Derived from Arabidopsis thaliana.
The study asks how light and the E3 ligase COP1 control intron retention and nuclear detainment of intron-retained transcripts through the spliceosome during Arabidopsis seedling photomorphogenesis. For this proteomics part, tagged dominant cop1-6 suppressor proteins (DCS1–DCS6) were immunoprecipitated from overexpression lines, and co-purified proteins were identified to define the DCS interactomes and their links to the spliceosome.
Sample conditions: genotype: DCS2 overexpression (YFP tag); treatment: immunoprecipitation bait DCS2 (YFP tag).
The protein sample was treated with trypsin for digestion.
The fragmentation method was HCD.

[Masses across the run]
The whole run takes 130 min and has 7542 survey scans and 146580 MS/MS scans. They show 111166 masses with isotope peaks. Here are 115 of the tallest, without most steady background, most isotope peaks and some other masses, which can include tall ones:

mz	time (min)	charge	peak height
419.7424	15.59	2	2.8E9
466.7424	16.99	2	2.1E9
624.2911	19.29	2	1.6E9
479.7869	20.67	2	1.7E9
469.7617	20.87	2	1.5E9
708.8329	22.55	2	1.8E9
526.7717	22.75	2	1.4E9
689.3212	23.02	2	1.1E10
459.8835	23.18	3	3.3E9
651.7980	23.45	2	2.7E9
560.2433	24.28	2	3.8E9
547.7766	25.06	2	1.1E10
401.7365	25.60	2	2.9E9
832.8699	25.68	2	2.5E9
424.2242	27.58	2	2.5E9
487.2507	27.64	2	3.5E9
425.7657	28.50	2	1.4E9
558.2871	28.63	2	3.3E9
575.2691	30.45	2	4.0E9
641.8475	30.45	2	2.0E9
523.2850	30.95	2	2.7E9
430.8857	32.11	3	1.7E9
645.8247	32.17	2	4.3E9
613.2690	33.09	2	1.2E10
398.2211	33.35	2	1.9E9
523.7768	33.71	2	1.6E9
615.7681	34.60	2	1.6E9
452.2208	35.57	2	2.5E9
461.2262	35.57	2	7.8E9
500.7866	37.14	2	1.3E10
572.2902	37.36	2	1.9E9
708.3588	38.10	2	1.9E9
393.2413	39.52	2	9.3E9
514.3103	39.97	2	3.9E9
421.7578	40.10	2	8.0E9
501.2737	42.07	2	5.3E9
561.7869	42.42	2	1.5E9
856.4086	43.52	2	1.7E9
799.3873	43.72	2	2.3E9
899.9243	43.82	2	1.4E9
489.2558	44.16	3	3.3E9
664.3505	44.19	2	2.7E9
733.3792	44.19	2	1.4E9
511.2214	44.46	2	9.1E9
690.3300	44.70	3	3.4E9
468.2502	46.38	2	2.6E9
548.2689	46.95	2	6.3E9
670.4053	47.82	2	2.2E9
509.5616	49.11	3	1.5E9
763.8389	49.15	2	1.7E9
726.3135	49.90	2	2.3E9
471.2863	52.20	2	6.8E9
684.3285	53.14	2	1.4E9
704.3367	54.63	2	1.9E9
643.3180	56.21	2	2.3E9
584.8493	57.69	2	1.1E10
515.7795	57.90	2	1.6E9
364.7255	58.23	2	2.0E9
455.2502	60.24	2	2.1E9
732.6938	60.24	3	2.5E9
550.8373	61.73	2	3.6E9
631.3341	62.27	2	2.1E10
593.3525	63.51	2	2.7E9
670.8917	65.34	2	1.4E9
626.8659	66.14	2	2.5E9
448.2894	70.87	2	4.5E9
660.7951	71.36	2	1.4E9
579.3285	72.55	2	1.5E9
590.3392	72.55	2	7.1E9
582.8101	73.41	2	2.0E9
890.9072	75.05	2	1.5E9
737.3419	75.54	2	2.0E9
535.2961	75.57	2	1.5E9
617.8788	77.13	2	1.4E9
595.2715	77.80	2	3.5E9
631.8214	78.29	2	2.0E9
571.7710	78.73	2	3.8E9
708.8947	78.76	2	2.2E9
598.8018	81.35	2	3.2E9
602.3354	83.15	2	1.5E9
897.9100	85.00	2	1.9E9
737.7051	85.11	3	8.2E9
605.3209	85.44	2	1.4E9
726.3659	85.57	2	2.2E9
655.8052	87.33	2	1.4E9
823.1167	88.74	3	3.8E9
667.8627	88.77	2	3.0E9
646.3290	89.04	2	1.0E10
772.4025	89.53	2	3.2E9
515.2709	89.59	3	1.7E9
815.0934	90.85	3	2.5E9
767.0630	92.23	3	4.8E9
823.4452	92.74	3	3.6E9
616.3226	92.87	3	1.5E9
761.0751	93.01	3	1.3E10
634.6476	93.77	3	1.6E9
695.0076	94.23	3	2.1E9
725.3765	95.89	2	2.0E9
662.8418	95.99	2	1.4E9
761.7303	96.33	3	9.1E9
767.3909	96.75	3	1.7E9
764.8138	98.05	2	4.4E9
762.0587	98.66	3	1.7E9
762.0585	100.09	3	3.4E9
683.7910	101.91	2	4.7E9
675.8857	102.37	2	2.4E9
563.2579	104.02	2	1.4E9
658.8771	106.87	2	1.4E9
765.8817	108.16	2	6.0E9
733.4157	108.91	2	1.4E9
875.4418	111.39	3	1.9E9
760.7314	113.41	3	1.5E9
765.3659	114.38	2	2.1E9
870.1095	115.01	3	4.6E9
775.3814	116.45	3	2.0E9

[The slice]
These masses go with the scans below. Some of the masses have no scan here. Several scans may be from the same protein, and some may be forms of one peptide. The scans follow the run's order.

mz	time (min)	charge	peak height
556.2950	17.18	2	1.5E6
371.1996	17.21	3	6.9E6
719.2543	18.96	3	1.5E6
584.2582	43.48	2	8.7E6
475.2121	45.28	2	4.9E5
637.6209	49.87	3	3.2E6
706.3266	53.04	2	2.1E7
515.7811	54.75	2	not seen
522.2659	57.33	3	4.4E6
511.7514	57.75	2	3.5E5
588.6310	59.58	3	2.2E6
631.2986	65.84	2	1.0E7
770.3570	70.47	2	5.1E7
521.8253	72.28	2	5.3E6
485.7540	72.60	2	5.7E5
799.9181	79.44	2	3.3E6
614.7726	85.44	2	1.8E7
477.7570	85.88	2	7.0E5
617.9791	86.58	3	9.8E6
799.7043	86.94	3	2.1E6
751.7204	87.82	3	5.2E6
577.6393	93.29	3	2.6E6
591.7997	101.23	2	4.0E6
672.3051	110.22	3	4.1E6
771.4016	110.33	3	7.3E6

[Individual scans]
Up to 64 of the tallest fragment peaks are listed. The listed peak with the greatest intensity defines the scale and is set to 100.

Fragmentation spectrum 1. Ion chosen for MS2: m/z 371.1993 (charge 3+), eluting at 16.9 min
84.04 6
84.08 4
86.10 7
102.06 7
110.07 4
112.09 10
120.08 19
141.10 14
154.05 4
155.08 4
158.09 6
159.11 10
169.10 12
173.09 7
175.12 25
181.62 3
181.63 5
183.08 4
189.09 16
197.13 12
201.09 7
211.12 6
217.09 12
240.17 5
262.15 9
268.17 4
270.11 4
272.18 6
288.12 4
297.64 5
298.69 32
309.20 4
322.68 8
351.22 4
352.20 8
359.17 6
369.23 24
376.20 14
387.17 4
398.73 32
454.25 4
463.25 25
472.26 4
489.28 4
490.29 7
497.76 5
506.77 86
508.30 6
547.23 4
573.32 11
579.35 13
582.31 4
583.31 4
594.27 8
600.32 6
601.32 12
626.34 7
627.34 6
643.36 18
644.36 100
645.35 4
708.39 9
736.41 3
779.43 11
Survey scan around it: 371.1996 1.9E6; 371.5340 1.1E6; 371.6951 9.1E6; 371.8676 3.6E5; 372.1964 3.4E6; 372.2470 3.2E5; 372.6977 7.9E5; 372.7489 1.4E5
Peak assignments: 84.04 imm E-H2O; 102.06 imm E; 112.09 imm R-NH3; 158.09 y(1)-NH3+; 159.11 a(2)+; 169.10 b(2)-H2O+; 173.09 int. EA-CO; 175.12 y(1)+; 183.08 int. EA-H2O; 189.09 int. SE-CO; 201.09 int. EA; 217.09 int. SE; 270.11 int. SEA-H2O; 272.18 y(2)+; 288.12 int. SEA; 298.69 y(5)++; 351.22 y(3)-H2O+; 352.20 y(3)-NH3+; 369.23 y(3)+; 398.73 y(7)++; 454.25 y(8)-H2O++; 463.25 y(8)++; 497.76 y(9)-H2O++; 506.77 y(9)++; 508.30 y(4)-NH3+; 579.35 y(5)-NH3+; 708.39 y(6)-NH3+; 779.43 y(7)-NH3+
First choice: VSEAEARPPR [very high, 99%]
From: RNA-binding protein CP29B, chloroplastic (CP29B, Q9ZUU4) (or a close relative)

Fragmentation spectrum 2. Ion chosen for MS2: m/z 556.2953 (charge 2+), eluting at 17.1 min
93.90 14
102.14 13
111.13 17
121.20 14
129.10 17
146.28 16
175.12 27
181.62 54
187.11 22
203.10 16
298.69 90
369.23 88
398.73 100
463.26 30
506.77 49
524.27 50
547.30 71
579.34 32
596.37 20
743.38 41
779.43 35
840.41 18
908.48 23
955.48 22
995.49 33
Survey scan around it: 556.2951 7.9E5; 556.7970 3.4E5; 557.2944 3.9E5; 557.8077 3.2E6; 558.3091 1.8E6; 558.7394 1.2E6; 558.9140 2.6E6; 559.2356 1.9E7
The same neutral mass as scan 1, in a different charge state and at about the same time. Shared peaks include scan 1's y(1)+, y(3)+, y(5)++, y(7)++, y(8)++ and y(9)++.
Peak assignments: 175.12 y(1)+; 187.11 b(2)+; 298.69 y(5)++; 369.23 y(3)+; 398.73 y(7)++; 463.26 y(8)++; 506.77 y(9)++; 547.30 parent-H2O++; 579.34 y(5)-NH3+; 596.37 y(5)+; 743.38 b(7)+; 779.43 y(7)-NH3+; 908.48 y(8)-NH3+
First choice: VSEAEARPPR [very high, 99%]
From: RNA-binding protein CP29B, chloroplastic (CP29B, Q9ZUU4) (or a close relative)

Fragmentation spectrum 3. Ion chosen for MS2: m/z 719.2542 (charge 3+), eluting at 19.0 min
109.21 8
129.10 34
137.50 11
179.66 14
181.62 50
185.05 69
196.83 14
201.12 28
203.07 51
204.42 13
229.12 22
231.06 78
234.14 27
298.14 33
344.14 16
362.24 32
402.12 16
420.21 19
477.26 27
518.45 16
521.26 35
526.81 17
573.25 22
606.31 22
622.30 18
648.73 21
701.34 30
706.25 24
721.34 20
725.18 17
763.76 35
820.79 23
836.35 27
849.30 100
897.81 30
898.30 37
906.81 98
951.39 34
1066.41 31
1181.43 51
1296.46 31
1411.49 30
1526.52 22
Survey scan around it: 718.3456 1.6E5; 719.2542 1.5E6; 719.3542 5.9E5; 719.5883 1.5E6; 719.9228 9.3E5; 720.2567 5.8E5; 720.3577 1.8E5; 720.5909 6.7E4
Peak assignments: 129.10 y(1)-H2O+; 181.62 y(3)++; 201.12 int. DL-CO; 203.07 a(2)+; 229.12 int. DL; 231.06 b(2)+; 234.14 y(2)+; 344.14 b(3)+; 362.24 y(3)+; 477.26 y(4)+; 606.31 y(5)+; 648.73 y(11)++; 706.25 y(12)++; 721.34 y(6)+; 763.76 y(13)++; 820.79 y(14)++; 836.35 y(7)+; 849.30 y(15)++; 897.81 y(16)-H2O++; 898.30 y(16)-NH3++; 906.81 y(16)++; 951.39 y(8)+; 1066.41 y(9)+; 1181.43 y(10)+; 1296.46 y(11)+; 1411.49 y(12)+; 1526.52 y(13)+
First choice: DDLDGNDDDDDDDDEDKSK [very high, 99%]
From: Phosphoinositide phospholipase C 2 (PLC2, Q39033)

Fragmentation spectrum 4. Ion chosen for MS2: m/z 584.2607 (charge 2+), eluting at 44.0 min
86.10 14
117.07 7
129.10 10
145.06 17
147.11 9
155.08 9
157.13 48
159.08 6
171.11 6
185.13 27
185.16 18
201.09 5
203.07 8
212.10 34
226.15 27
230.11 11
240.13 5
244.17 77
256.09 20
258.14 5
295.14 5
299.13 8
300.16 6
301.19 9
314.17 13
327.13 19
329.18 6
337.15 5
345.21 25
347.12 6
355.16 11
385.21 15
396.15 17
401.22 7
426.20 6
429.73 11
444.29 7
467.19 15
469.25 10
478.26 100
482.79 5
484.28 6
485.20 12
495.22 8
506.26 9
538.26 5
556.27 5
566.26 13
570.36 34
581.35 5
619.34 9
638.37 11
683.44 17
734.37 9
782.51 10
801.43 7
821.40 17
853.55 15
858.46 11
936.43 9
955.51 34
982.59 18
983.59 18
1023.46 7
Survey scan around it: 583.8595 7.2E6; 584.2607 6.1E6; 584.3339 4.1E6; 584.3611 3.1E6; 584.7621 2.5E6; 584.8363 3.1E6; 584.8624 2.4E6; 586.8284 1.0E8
Peak assignments: 86.10 imm L/I; 117.07 a(2)+; 129.10 y(1)-H2O+; 145.06 b(2)+; 147.11 y(1)+; 226.15 y(2)-H2O+; 244.17 y(2)+; 347.12 b(4)+; 506.26 y(4)+; 619.34 y(5)+; 734.37 y(6)+; 821.40 y(7)+; 936.43 y(8)+; 1023.46 y(9)+
First choice: SGSDSDIFDPK [very high, 99%]
From: Phosphoinositide phospholipase C 2 (PLC2, Q39033)
Another precursor seems to contribute: AIEAVLPKPTK [z=2] - 185.13 b(2)+; 314.17 b(3)+; 345.21 y(3)+; 385.21 b(4)+; 484.28 b(5)+; 570.36 y(5)+; 683.44 y(6)+; 782.51 y(7)+; 853.55 y(8)+; 982.59 y(9)+

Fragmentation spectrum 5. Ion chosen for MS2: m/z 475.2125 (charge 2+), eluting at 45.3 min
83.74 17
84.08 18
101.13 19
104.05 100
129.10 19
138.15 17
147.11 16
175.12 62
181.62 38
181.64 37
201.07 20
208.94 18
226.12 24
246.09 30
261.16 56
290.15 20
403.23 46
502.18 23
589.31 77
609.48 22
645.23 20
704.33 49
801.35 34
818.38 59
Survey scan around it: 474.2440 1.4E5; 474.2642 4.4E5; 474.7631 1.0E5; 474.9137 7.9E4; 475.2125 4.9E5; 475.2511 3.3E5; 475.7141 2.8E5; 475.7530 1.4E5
Peak assignments: 104.05 imm M; 175.12 y(1)+; 246.09 b(2)+; 290.15 y(2)+; 403.23 y(3)+; 589.31 y(4)+; 704.33 y(5)+; 801.35 y(6)-NH3+; 818.38 y(6)+
First choice: MNDWIDR [very high, 99%]
From: Choline transporter protein 1 (CHER1, Q94AN2)

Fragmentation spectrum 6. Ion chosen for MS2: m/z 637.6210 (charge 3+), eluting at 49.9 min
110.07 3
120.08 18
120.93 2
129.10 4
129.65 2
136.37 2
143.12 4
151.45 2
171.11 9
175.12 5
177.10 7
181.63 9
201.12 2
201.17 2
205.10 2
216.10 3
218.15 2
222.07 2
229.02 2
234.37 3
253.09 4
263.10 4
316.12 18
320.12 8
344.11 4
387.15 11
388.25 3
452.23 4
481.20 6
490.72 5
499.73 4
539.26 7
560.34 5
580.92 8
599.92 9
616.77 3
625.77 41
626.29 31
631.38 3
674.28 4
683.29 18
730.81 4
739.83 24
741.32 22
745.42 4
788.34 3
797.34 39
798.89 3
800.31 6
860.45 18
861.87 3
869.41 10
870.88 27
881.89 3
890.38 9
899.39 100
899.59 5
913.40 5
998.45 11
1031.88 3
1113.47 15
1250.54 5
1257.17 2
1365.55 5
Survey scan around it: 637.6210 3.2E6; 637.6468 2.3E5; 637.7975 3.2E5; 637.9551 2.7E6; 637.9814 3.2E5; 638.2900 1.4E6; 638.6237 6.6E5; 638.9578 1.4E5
Peak assignments: 110.07 imm H; 120.08 imm F; 143.12 a(2)+; 171.11 b(2)+; 175.12 y(1)+; 177.10 int. GF-CO; 205.10 int. GF; 253.09 int. DH; 263.10 int. FD; 320.12 int. GFD; 452.23 y(3)+; 481.20 int. DLDH; 490.72 y(8)-H2O++; 499.73 y(8)++; 539.26 y(4)+; 580.92 y(14)+++; 599.92 y(15)+++; 616.77 y(10)-H2O++; 625.77 y(10)++; 626.29 y(5)+; 674.28 y(11)-H2O++; 683.29 y(11)++; 730.81 y(12)-H2O++; 739.83 y(12)++; 741.32 y(6)+; 788.34 y(13)-H2O++; 797.34 y(13)++; 861.87 y(14)-H2O++; 869.41 y(7)+; 870.88 y(14)++; 890.38 y(15)-H2O++; 899.39 y(15)++; 913.40 b(8)+; 998.45 y(8)+; 1113.47 y(9)+; 1250.54 y(10)+; 1365.55 y(11)+
First choice: IGFDLDHDEKDSSYNR [very high, 99%]
From: Chaperone protein ClpC2, chloroplastic (CLPC2, Q9SXJ7)

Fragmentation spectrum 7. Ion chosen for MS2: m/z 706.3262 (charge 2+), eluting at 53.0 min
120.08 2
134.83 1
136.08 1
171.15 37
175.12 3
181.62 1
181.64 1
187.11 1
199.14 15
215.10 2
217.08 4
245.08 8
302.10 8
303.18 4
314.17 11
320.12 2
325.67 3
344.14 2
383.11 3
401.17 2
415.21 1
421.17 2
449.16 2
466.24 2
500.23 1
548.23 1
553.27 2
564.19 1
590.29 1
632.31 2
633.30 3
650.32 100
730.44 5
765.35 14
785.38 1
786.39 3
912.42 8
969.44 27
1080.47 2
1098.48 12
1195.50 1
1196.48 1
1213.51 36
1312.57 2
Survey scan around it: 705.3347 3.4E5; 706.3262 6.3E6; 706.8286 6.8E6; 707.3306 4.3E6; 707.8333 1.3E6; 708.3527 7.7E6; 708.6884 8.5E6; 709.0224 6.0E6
Peak assignments: 120.08 imm F; 136.08 imm Y; 171.15 a(2)+; 175.12 y(1)+; 187.11 int. VD-CO; 199.14 b(2)+; 215.10 int. VD; 217.08 int. DE-CO; 245.08 int. DE; 302.10 int. DEG; 303.18 y(3)+; 314.17 b(3)+; 320.12 int. GFD; 325.67 y(6)++; 344.14 int. VDE; 401.17 int. VDEG; 449.16 int. DEGF; 466.24 y(4)+; 500.23 b(5)+; 553.27 y(5)+; 632.31 y(6)-H2O+; 633.30 y(6)-NH3+; 650.32 y(6)+; 765.35 y(7)+; 912.42 y(8)+; 969.44 y(9)+; 1080.47 y(10)-H2O+; 1098.48 y(10)+; 1195.50 y(11)-H2O+; 1196.48 y(11)-NH3+; 1213.51 y(11)+; 1312.57 y(12)+
First choice: VVDEGFDPSYGAR [very high, 99%]
From: Chaperone protein ClpC2, chloroplastic (CLPC2, Q9SXJ7)

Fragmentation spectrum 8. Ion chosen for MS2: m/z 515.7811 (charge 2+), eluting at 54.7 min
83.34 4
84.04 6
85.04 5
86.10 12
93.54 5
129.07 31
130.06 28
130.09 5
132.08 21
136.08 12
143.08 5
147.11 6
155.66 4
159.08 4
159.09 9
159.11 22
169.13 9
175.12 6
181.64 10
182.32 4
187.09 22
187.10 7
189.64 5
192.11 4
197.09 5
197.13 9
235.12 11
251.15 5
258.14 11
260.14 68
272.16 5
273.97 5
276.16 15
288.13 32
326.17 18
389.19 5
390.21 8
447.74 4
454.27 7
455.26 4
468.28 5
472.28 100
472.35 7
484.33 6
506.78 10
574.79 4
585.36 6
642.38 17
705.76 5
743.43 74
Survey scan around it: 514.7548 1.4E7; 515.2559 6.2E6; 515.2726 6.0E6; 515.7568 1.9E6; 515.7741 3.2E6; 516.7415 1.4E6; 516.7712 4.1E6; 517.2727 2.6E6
Peak assignments: 84.04 imm E-H2O; 86.10 imm L/I; 130.09 y(1)-NH3+; 147.11 y(1)+; 159.08 int. TG; 159.09 imm W; 169.13 int. PV-CO; 197.13 int. PV; 258.14 y(2)-H2O+; 260.14 a(2)+; 272.16 int. TGI; 276.16 y(2)+; 288.13 b(2)+; 326.17 int. PVE; 389.19 b(3)+; 454.27 y(4)-H2O+; 472.28 y(4)+; 506.78 parent-H2O++; 585.36 y(5)+; 642.38 y(6)+; 743.43 y(7)+
First choice: TWTGIPVEK [very high, 99%]
From: Chaperone protein ClpC2, chloroplastic (CLPC2, Q9SXJ7)

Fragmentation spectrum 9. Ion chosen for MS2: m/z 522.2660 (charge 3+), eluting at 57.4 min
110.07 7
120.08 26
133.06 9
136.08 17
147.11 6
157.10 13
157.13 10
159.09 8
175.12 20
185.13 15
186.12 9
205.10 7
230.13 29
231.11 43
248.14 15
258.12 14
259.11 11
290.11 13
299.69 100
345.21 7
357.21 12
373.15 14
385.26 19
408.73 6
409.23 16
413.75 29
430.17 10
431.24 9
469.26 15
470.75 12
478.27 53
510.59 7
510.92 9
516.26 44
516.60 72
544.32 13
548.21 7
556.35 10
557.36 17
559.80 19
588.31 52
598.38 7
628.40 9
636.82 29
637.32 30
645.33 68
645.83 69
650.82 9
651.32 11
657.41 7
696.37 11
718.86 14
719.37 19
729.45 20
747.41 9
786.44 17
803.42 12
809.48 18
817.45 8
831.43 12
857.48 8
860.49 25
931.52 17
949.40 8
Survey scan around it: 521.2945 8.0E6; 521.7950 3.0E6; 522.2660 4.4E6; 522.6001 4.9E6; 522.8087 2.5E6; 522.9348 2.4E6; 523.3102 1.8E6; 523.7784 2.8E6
Peak assignments: 120.08 imm F; 136.08 imm Y; 175.12 y(1)+; 248.14 a(2)+; 258.12 b(2)-H2O+; 259.11 b(2)-NH3+; 299.69 y(5)++; 357.21 y(6)++; 373.15 b(3)-NH3+; 385.26 y(3)+; 413.75 y(7)++; 430.17 b(4)-NH3+; 469.26 y(8)-H2O++; 478.27 y(8)++; 516.26 parent-H2O+++; 516.60 parent-H2O+++ iso1; 559.80 y(9)++; 588.31 y(10)++; 598.38 y(5)+; 636.82 y(11)-NH3++; 637.32 y(11)-NH3++ iso1; 645.33 y(11)++; 645.83 y(11)++ iso1; 696.37 y(6)-NH3+; 718.86 y(12)++; 719.37 y(12)++ iso1; 949.40 b(8)-H2O+
First choice: QFNGYELDGRPLR [very high, 99%]
From: RNA-binding protein CP29B, chloroplastic (CP29B, Q9ZUU4)

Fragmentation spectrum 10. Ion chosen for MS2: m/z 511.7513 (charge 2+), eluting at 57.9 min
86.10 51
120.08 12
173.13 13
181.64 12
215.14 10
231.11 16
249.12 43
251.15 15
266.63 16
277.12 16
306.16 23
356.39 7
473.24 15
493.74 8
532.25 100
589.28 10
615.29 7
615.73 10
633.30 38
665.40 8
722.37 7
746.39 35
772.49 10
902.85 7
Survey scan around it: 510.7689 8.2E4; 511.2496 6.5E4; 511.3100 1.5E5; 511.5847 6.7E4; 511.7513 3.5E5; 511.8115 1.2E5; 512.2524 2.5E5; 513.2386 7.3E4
Peak assignments: 86.10 imm L/I; 120.08 imm F; 215.14 int. LT; 249.12 a(2)+; 266.63 y(4)++; 277.12 b(2)+; 306.16 y(2)+; 473.24 b(4)-H2O+; 532.25 y(4)+; 615.29 y(5)-H2O+; 633.30 y(5)+; 746.39 y(6)+
First choice: EFLTPEMR [very high, 98%]
From: Choline transporter protein 1 (CHER1, Q94AN2)

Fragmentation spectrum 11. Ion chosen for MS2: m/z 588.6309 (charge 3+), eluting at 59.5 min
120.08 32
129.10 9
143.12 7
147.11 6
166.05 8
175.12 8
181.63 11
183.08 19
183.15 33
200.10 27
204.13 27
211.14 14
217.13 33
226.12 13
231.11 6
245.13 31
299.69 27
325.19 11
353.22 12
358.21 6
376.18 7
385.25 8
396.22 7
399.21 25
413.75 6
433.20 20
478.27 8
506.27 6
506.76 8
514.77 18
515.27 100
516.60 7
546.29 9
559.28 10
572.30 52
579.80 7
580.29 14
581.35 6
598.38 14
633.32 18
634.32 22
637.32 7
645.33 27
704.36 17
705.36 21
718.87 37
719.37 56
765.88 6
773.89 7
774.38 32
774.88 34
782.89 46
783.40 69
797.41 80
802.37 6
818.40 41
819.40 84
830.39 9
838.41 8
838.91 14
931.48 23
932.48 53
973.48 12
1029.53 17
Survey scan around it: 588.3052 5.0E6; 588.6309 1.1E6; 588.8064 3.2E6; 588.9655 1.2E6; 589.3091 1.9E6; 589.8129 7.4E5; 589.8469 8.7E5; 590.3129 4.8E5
Compared with scan 9, this peptide measures about 199.09 Da heavier. Shared peaks include scan 9's y(1)+, y(3)+, y(5)+, y(5)++, y(7)++, y(8)++, y(11)++ and y(12)++.
Peak assignments: 120.08 imm F; 175.12 y(1)+; 183.08 b(2)-NH3+; 200.10 b(2)+; 299.69 y(5)++; 385.25 y(3)+; 413.75 y(7)++; 478.27 y(8)++; 581.35 y(5)-NH3+; 598.38 y(5)+; 645.33 y(11)++; 718.87 y(12)++; 719.37 y(12)++ iso1; 773.89 y(13)-H2O++; 774.38 y(13)-NH3++; 774.88 y(13)-NH3++ iso1; 782.89 y(13)++; 783.40 y(13)++ iso1; 838.41 y(14)-NH3++; 838.91 y(14)-NH3++ iso1
First choice: AQQFNGYELDGRPLR [very high, 99%]
From: RNA-binding protein CP29B, chloroplastic (CP29B, Q9ZUU4)

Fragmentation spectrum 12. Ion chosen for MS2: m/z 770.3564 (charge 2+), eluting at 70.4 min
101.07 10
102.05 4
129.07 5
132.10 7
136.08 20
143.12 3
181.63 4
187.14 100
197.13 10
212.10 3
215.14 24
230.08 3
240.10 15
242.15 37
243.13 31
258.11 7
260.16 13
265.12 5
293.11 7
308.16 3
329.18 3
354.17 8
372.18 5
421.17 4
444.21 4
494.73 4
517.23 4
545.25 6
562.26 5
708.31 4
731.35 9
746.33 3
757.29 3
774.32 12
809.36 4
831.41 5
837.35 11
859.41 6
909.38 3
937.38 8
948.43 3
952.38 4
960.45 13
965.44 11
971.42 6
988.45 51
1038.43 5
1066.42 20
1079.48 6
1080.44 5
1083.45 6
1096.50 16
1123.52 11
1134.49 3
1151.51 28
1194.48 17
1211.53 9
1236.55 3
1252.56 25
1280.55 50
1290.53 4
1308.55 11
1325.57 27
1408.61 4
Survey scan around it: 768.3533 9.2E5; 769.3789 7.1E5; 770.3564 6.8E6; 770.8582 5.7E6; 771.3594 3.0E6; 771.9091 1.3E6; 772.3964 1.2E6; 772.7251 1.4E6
Peak assignments: 101.07 imm Q; 102.05 imm E; 132.10 y(1)+; 136.08 imm Y; 187.14 a(2)+; 197.13 b(2)-H2O+; 215.14 b(2)+; 230.08 int. ND; 240.10 int. QE-H2O; 242.15 y(2)-H2O+; 243.13 y(2)-NH3+; 258.11 int. QE; 260.16 y(2)+; 265.12 int. EY-CO; 293.11 int. EY; 329.18 b(3)+; 372.18 y(3)-NH3+; 421.17 int. QEY; 444.21 b(4)+; 494.73 b(8)++; 545.25 int. MRQE; 731.35 b(6)+; 809.36 y(6)+; 831.41 a(7)+; 859.41 b(7)+; 948.43 y(7)-NH3+; 960.45 a(8)+; 971.42 b(8)-NH3+; 988.45 b(8)+; 1079.48 y(8)-NH3+; 1096.50 y(8)+; 1123.52 a(9)+; 1134.49 b(9)-NH3+; 1151.51 b(9)+; 1211.53 y(9)+; 1252.56 a(10)+; 1280.55 b(10)+; 1308.55 y(10)-NH3+; 1325.57 y(10)+; 1408.61 b(11)+
First choice: TLNDMRQEYEQL [very high, 99%]
From: Keratin, type I cytoskeletal 9 (KRT9, P35527, Homo sapiens) (or a close relative), a common contaminant

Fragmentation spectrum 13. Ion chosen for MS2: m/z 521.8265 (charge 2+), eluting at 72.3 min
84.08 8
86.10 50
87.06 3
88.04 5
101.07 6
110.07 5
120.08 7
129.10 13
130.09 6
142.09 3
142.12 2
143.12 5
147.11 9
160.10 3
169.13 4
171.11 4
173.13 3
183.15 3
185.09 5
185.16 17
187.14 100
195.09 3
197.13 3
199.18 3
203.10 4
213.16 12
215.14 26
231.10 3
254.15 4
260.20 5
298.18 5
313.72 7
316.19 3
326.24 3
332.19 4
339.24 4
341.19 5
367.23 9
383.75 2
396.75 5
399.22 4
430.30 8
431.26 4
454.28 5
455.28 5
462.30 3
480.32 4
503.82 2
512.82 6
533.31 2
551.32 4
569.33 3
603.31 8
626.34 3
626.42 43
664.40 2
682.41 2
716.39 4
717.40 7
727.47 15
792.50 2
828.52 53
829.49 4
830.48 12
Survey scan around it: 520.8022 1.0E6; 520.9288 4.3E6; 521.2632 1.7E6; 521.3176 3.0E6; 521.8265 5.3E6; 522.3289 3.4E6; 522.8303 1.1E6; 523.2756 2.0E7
Peak assignments: 84.08 imm K-NH3; 86.10 imm L/I; 129.10 y(1)-H2O+; 130.09 y(1)-NH3+; 143.12 int. GL-CO; 147.11 y(1)+; 171.11 int. GL; 185.09 int. TT-H2O; 187.14 a(2)+; 197.13 b(2)-H2O+; 203.10 int. TT; 215.14 b(2)+; 254.15 int. PVG; 260.20 y(2)+; 298.18 b(3)-H2O+; 313.72 y(6)++; 316.19 b(3)+; 367.23 int. PVGL; 399.22 b(4)-H2O+; 430.30 y(4)+; 462.30 y(9)-H2O++; 480.32 int. PVGLI; 512.82 parent-H2O++; 626.42 y(6)+; 727.47 y(7)+; 828.52 y(8)+
First choice: TLTTPVGLIK [very high, 99%]
From: Phosphoinositide phospholipase C 2 (PLC2, Q39033)

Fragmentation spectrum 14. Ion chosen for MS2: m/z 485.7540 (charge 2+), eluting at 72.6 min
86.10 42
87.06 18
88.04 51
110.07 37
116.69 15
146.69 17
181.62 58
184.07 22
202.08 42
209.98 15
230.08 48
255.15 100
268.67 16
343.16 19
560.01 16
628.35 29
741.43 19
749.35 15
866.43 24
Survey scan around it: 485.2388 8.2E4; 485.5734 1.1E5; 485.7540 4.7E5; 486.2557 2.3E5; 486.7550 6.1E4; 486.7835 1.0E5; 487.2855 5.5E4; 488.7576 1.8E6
Peak assignments: 86.10 imm L/I; 87.06 a(1)+; 88.04 imm D; 110.07 imm H; 202.08 a(2)+; 230.08 b(2)+; 255.15 y(2)+; 343.16 b(3)+; 628.35 y(5)+; 741.43 y(6)+
First choice: NDIM(+15.99)LIHV [moderate, 65%]
From: ATP synthase protein YMF19 (YMF19, P93303), if the peptide is right

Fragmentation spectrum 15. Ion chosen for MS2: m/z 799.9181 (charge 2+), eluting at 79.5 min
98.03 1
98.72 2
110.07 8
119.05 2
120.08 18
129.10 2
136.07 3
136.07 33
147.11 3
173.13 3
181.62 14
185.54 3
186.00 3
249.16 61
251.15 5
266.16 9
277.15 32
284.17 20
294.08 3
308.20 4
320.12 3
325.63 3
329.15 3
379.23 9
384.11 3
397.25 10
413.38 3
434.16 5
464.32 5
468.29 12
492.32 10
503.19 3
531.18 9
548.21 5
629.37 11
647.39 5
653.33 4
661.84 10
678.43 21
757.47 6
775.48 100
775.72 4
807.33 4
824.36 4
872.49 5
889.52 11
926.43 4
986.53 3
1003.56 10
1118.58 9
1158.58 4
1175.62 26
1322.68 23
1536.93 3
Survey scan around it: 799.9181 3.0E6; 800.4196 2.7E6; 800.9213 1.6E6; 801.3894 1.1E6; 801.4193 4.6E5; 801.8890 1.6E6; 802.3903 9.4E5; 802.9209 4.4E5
Peak assignments: 110.07 imm H; 120.08 imm F; 129.10 y(1)-H2O+; 136.07 imm Y; 147.11 y(1)+; 249.16 a(2)+; 251.15 int. LH; 266.16 y(2)-H2O+; 277.15 b(2)+; 284.17 y(2)+; 308.20 int. PPL; 320.12 int. FGD; 379.23 int. PPLA; 397.25 y(3)+; 434.16 int. FGDN; 468.29 y(4)+; 492.32 int. PPLAL; 629.37 int. PPLALH; 653.33 y(12)-NH3++; 661.84 y(12)++; 678.43 y(6)+; 775.48 y(7)+; 807.33 b(7)-NH3+; 824.36 b(7)+; 872.49 y(8)-NH3+; 889.52 y(8)+; 986.53 y(9)-NH3+; 1003.56 y(9)+; 1118.58 y(10)+; 1158.58 y(11)-NH3+; 1175.62 y(11)+; 1322.68 y(12)+
First choice: YLFGDNNPPLALHK [very high, 99%]
From: Phosphoinositide phospholipase C 2 (PLC2, Q39033)

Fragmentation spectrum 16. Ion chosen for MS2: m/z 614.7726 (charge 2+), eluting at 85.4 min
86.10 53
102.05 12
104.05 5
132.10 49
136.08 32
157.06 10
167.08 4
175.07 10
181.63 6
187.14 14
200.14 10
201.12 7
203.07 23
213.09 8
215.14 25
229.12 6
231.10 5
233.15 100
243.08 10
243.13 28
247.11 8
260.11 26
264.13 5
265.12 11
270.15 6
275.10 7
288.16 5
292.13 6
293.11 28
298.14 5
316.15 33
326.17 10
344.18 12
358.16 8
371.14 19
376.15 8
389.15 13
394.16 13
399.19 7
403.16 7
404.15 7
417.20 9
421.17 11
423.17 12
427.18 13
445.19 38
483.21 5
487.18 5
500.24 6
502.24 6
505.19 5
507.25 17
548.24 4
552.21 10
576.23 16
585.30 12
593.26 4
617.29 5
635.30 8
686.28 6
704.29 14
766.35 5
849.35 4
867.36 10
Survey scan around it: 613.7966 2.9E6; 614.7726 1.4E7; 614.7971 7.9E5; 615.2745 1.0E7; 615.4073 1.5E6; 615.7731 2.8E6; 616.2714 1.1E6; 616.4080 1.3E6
Peak assignments: 86.10 imm L/I; 102.05 imm E; 104.05 imm M; 132.10 y(1)+; 136.08 imm Y; 175.07 a(2)+; 201.12 int. DL-CO; 203.07 b(2)+; 213.09 int. ET-H2O; 215.14 y(2)-H2O+; 229.12 int. DL; 231.10 int. ET; 233.15 y(2)+; 243.13 int. LE; 260.11 int. MQ; 264.13 int. QY-CO; 265.12 int. YE-CO; 275.10 int. YE-H2O; 288.16 a(3)+; 292.13 int. QY; 293.11 int. YE; 298.14 b(3)-H2O+; 316.15 b(3)+; 344.18 y(3)-H2O+; 358.16 int. DLE; 371.14 int. EMQ-H2O; 376.15 int. YET-H2O; 389.15 int. EMQ; 394.16 int. YET; 403.16 int. QYE-H2O; 417.20 a(4)+; 421.17 int. QYE; 423.17 int. MQY; 427.18 b(4)-H2O+; 445.19 b(4)+; 502.24 int. LEMQ; 507.25 y(4)-H2O+; 548.24 a(5)+; 552.21 int. EMQY; 576.23 b(5)+; 635.30 y(5)-H2O+; 686.28 b(6)-H2O+; 704.29 b(6)+; 766.35 y(6)-H2O+; 849.35 b(7)-H2O+; 867.36 b(7)+
First choice: SDLEMQYETL [very high, 99%]
From: Keratin, type I cytoskeletal 9 (KRT9, P35527, Homo sapiens) (or a close relative), a common contaminant

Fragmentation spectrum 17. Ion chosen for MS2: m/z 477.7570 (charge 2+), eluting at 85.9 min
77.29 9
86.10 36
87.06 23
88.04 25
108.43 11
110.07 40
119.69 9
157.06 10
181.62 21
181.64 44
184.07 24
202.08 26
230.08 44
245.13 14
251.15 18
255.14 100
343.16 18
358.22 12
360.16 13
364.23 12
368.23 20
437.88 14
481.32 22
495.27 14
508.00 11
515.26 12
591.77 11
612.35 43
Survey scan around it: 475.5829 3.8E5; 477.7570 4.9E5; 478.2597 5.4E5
Peak assignments: 86.10 imm L/I; 87.06 a(1)+; 88.04 imm D; 110.07 imm H; 202.08 a(2)+; 230.08 b(2)+; 245.13 int. IM; 251.15 int. IH; 255.14 y(2)+; 343.16 b(3)+; 358.22 int. IML; 364.23 int. LIH; 368.23 y(3)+; 481.32 y(4)+; 495.27 int. MLIH; 612.35 y(5)+
First choice: NDIMLIHV [very high, 99%]
From: ATP synthase protein YMF19 (YMF19, P93303)

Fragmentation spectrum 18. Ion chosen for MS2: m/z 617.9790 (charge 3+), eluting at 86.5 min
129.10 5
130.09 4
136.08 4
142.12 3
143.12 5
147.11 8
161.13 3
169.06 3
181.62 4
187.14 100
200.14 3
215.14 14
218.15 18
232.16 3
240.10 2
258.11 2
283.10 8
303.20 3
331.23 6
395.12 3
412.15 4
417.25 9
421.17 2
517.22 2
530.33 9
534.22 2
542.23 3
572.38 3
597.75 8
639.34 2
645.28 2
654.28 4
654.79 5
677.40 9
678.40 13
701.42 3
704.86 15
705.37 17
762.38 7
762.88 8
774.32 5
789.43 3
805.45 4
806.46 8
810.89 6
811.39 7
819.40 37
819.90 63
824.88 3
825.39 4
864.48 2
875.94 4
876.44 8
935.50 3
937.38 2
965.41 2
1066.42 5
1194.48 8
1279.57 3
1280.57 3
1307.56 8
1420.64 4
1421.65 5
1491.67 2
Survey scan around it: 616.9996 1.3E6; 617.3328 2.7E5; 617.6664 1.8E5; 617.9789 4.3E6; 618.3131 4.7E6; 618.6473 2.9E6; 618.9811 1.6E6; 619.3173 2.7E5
Peak assignments: 129.10 y(1)-H2O+; 130.09 y(1)-NH3+; 136.08 imm Y; 147.11 y(1)+; 187.14 a(2)+; 200.14 y(2)-H2O+; 215.14 b(2)+; 218.15 y(2)+; 240.10 int. QE-H2O; 258.11 int. QE; 331.23 y(3)+; 421.17 int. QEY; 517.22 int. NDMR; 572.38 y(5)+; 639.34 y(10)++; 701.42 y(6)+; 704.86 y(11)++; 705.37 y(11)++ iso1; 762.38 y(12)++; 762.88 y(12)++ iso1; 810.89 y(13)-NH3++; 811.39 y(13)-NH3++ iso1; 819.40 y(13)++; 819.90 y(13)++ iso1; 864.48 y(7)+; 875.94 y(14)++
First choice: TLNDMRQEYEQLIAK [very high, 99%]
From: Keratin, type I cytoskeletal 9 (KRT9, P35527, Homo sapiens) (or a close relative), a common contaminant

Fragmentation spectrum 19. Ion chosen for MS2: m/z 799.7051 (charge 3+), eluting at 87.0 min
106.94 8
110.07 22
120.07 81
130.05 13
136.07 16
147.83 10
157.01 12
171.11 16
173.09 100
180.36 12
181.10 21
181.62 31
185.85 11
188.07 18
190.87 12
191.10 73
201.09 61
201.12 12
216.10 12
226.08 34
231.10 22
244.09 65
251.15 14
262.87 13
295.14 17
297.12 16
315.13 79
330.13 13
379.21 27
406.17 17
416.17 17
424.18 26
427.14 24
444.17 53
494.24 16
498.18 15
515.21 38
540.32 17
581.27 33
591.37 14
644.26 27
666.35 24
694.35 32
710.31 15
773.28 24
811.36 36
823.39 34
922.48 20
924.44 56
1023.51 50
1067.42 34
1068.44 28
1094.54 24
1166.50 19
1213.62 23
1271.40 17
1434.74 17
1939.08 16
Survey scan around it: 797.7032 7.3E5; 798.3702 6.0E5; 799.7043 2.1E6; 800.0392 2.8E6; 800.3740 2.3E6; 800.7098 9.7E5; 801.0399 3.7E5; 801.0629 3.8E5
Peak assignments: 110.07 imm H; 120.07 y(1)+; 171.11 int. VA; 173.09 a(2)+; 191.10 y(2)+; 201.09 b(2)+; 201.12 int. TV; 226.08 int. EN-H2O; 231.10 int. TE; 244.09 int. EN; 251.15 int. HI; 297.12 b(3)-H2O+; 315.13 b(3)+; 379.21 int. IQH; 416.17 a(4)+; 427.14 b(4)-NH3+; 444.17 b(4)+; 494.24 int. DIQH; 498.18 b(5)-NH3+; 515.21 b(5)+; 540.32 y(5)+; 644.26 b(6)+; 773.28 b(7)+; 1067.42 b(11)-H2O+; 1094.54 y(10)-H2O+; 1166.50 b(12)-H2O+; 1213.62 y(11)+
First choice: AENEAEEGGPTVTESDIQHIVAT [high, 90%]
From: Chaperone protein ClpC2, chloroplastic (CLPC2, Q9SXJ7)

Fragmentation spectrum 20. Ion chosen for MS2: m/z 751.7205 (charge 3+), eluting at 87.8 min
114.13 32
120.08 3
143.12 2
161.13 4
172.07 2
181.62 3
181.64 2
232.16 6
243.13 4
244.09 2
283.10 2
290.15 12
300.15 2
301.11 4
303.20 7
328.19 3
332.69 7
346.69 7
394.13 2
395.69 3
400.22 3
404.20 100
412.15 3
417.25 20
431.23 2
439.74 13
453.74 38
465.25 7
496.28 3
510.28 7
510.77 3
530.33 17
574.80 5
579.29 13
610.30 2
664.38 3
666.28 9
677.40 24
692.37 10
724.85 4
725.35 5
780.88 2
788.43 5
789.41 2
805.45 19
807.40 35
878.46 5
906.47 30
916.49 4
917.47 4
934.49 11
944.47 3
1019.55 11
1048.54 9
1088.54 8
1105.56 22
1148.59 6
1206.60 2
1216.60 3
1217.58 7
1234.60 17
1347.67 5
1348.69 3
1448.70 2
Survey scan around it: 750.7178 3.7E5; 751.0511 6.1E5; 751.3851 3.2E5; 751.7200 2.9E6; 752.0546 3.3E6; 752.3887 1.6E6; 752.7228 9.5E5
Peak assignments: nothing assigned
First choice: not identified

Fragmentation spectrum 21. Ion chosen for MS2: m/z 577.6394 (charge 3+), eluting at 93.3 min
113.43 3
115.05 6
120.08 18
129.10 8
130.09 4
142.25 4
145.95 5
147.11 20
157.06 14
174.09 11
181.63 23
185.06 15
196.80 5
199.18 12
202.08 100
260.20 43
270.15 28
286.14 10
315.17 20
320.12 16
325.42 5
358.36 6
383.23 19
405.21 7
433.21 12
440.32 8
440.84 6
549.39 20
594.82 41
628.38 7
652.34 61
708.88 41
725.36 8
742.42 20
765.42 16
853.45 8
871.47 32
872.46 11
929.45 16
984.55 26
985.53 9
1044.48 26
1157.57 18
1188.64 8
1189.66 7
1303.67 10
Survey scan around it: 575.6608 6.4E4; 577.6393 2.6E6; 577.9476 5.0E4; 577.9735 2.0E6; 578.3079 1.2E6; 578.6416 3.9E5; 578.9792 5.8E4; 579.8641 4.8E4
Peak assignments: 120.08 imm F; 129.10 y(1)-H2O+; 130.09 y(1)-NH3+; 147.11 y(1)+; 174.09 a(2)+; 185.06 b(2)-NH3+; 202.08 b(2)+; 260.20 y(2)+; 286.14 int. LDG; 315.17 b(3)+; 320.12 int. DGF; 433.21 int. LDGF; 594.82 y(10)++; 628.38 y(5)+; 652.34 y(11)++; 708.88 y(12)++; 742.42 y(6)+; 765.42 y(13)++; 853.45 y(7)-H2O+; 871.47 y(7)+; 984.55 y(8)+; 1188.64 y(10)+; 1303.67 y(11)+
First choice: SNLLDGFIENRPDLK [very high, 99%]
From: Small ribosomal subunit protein mS86 (rPPR1) (PPR336, Q8LE47)

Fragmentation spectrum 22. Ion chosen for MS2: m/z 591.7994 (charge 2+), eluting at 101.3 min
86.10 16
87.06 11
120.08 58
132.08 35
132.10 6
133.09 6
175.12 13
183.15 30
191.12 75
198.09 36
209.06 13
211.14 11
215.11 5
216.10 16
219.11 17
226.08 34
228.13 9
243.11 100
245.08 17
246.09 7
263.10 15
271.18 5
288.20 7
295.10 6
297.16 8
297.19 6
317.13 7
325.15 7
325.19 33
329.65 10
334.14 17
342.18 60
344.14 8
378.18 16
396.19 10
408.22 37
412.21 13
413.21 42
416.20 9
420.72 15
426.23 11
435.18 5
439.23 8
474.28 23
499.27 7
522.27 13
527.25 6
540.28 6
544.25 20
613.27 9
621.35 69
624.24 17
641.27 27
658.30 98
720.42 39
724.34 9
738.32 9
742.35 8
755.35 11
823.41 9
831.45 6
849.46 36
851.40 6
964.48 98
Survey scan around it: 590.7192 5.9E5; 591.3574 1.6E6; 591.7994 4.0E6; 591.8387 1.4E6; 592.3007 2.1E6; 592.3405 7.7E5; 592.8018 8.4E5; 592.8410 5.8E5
Peak assignments: 86.10 imm L/I; 120.08 imm F; 175.12 y(1)+; 191.12 a(2)+; 219.11 b(2)+; 271.18 y(2)-NH3+; 288.20 y(2)+; 334.14 b(3)+; 344.14 int. DEV; 474.28 y(3)+; 621.35 y(4)+; 720.42 y(5)+; 831.45 y(6)-H2O+; 849.46 y(6)+; 964.48 y(7)+
First choice: AFDEVFWIR [very high, 99%]
From: Uncharacterized protein (At2g21385, A0A654EUS8)

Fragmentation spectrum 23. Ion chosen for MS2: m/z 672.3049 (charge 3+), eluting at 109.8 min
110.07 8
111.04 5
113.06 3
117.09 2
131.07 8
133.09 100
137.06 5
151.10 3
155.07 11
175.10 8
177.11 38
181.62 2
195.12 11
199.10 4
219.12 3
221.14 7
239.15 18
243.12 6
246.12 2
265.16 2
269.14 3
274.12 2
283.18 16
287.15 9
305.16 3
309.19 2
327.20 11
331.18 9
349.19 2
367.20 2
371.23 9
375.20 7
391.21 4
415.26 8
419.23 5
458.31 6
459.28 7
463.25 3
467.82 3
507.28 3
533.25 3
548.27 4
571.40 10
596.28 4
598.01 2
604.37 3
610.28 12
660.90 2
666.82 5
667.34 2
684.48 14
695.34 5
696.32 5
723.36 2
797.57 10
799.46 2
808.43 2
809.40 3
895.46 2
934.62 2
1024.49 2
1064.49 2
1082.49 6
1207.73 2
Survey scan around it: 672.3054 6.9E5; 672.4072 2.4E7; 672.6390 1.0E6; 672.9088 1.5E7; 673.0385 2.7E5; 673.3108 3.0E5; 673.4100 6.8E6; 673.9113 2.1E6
Peak assignments: 246.12 a(2)+; 274.12 b(2)+; 548.27 y(5)+; 695.34 y(6)+; 808.43 y(7)+; 895.46 y(8)+; 1024.49 y(9)+
First choice: SWGVDDM(+15.99)ALESLFSEQGK [moderate, 75%]
From: RNA-binding protein CP29B, chloroplastic (CP29B, Q9ZUU4), if the peptide is right

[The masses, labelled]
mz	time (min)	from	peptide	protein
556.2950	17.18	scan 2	VSEAEARPPR	CP29B (or a close relative)
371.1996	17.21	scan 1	VSEAEARPPR	CP29B (or a close relative)
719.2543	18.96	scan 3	DDLDGNDDDDDDDDEDKSK	PLC2
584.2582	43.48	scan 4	SGSDSDIFDPK	PLC2
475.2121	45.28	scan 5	MNDWIDR	CHER1
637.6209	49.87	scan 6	IGFDLDHDEKDSSYNR	CLPC2
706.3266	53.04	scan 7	VVDEGFDPSYGAR	CLPC2
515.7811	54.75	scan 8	TWTGIPVEK	CLPC2
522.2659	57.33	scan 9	QFNGYELDGRPLR	CP29B
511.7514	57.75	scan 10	EFLTPEMR	CHER1
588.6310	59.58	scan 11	AQQFNGYELDGRPLR	CP29B
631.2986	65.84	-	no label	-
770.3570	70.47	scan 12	TLNDMRQEYEQL	KRT9 of Homo sapiens (or a close relative), a contaminant
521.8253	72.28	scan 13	TLTTPVGLIK	PLC2
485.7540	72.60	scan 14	NDIM(+15.99)LIHV (uncertain)	YMF19, if the peptide is right
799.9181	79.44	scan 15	YLFGDNNPPLALHK	PLC2
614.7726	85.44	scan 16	SDLEMQYETL	KRT9 of Homo sapiens (or a close relative), a contaminant
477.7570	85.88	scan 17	NDIMLIHV	YMF19
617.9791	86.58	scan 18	TLNDMRQEYEQLIAK	KRT9 of Homo sapiens (or a close relative), a contaminant
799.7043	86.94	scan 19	AENEAEEGGPTVTESDIQHIVAT	CLPC2
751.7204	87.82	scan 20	no label	-
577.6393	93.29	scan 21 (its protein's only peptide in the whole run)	SNLLDGFIENRPDLK	PPR336 (rests on one peptide)
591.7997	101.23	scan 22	AFDEVFWIR	Uncharacterized protein (A0A654EUS8)
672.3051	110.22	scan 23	SWGVDDM(+15.99)ALESLFSEQGK (uncertain)	CP29B, if the peptide is right
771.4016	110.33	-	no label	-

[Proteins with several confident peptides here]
- Scans 1, 2, 9 and 11: 3 peptides of RNA-binding protein CP29B, chloroplastic (CP29B, Q9ZUU4). These scans cover residues 149-163 and 277-286 of its 289 residues. 1 of the peptides could also come from a close relative. Scan 23 may belong here too.
- Scans 3, 4, 13 and 15: 4 peptides of Phosphoinositide phospholipase C 2 (PLC2, Q39033). These scans cover residues 87-100, 167-176, 291-309 and 435-445 of its 581 residues.
- Scans 5 and 10: 2 peptides of Choline transporter protein 1 (CHER1, Q94AN2). These scans cover residues 143-149 and 155-162 of its 700 residues.
- Scans 6, 7, 8 and 19: 4 peptides of Chaperone protein ClpC2, chloroplastic (CLPC2, Q9SXJ7). These scans cover residues 581-611, 793-808 and 875-887 of its 952 residues.
- Scans 12, 16 and 18: 3 peptides of Keratin, type I cytoskeletal 9 (KRT9, P35527, Homo sapiens), a common contaminant. These scans cover residues 272-281 and 322-336 of its 623 residues.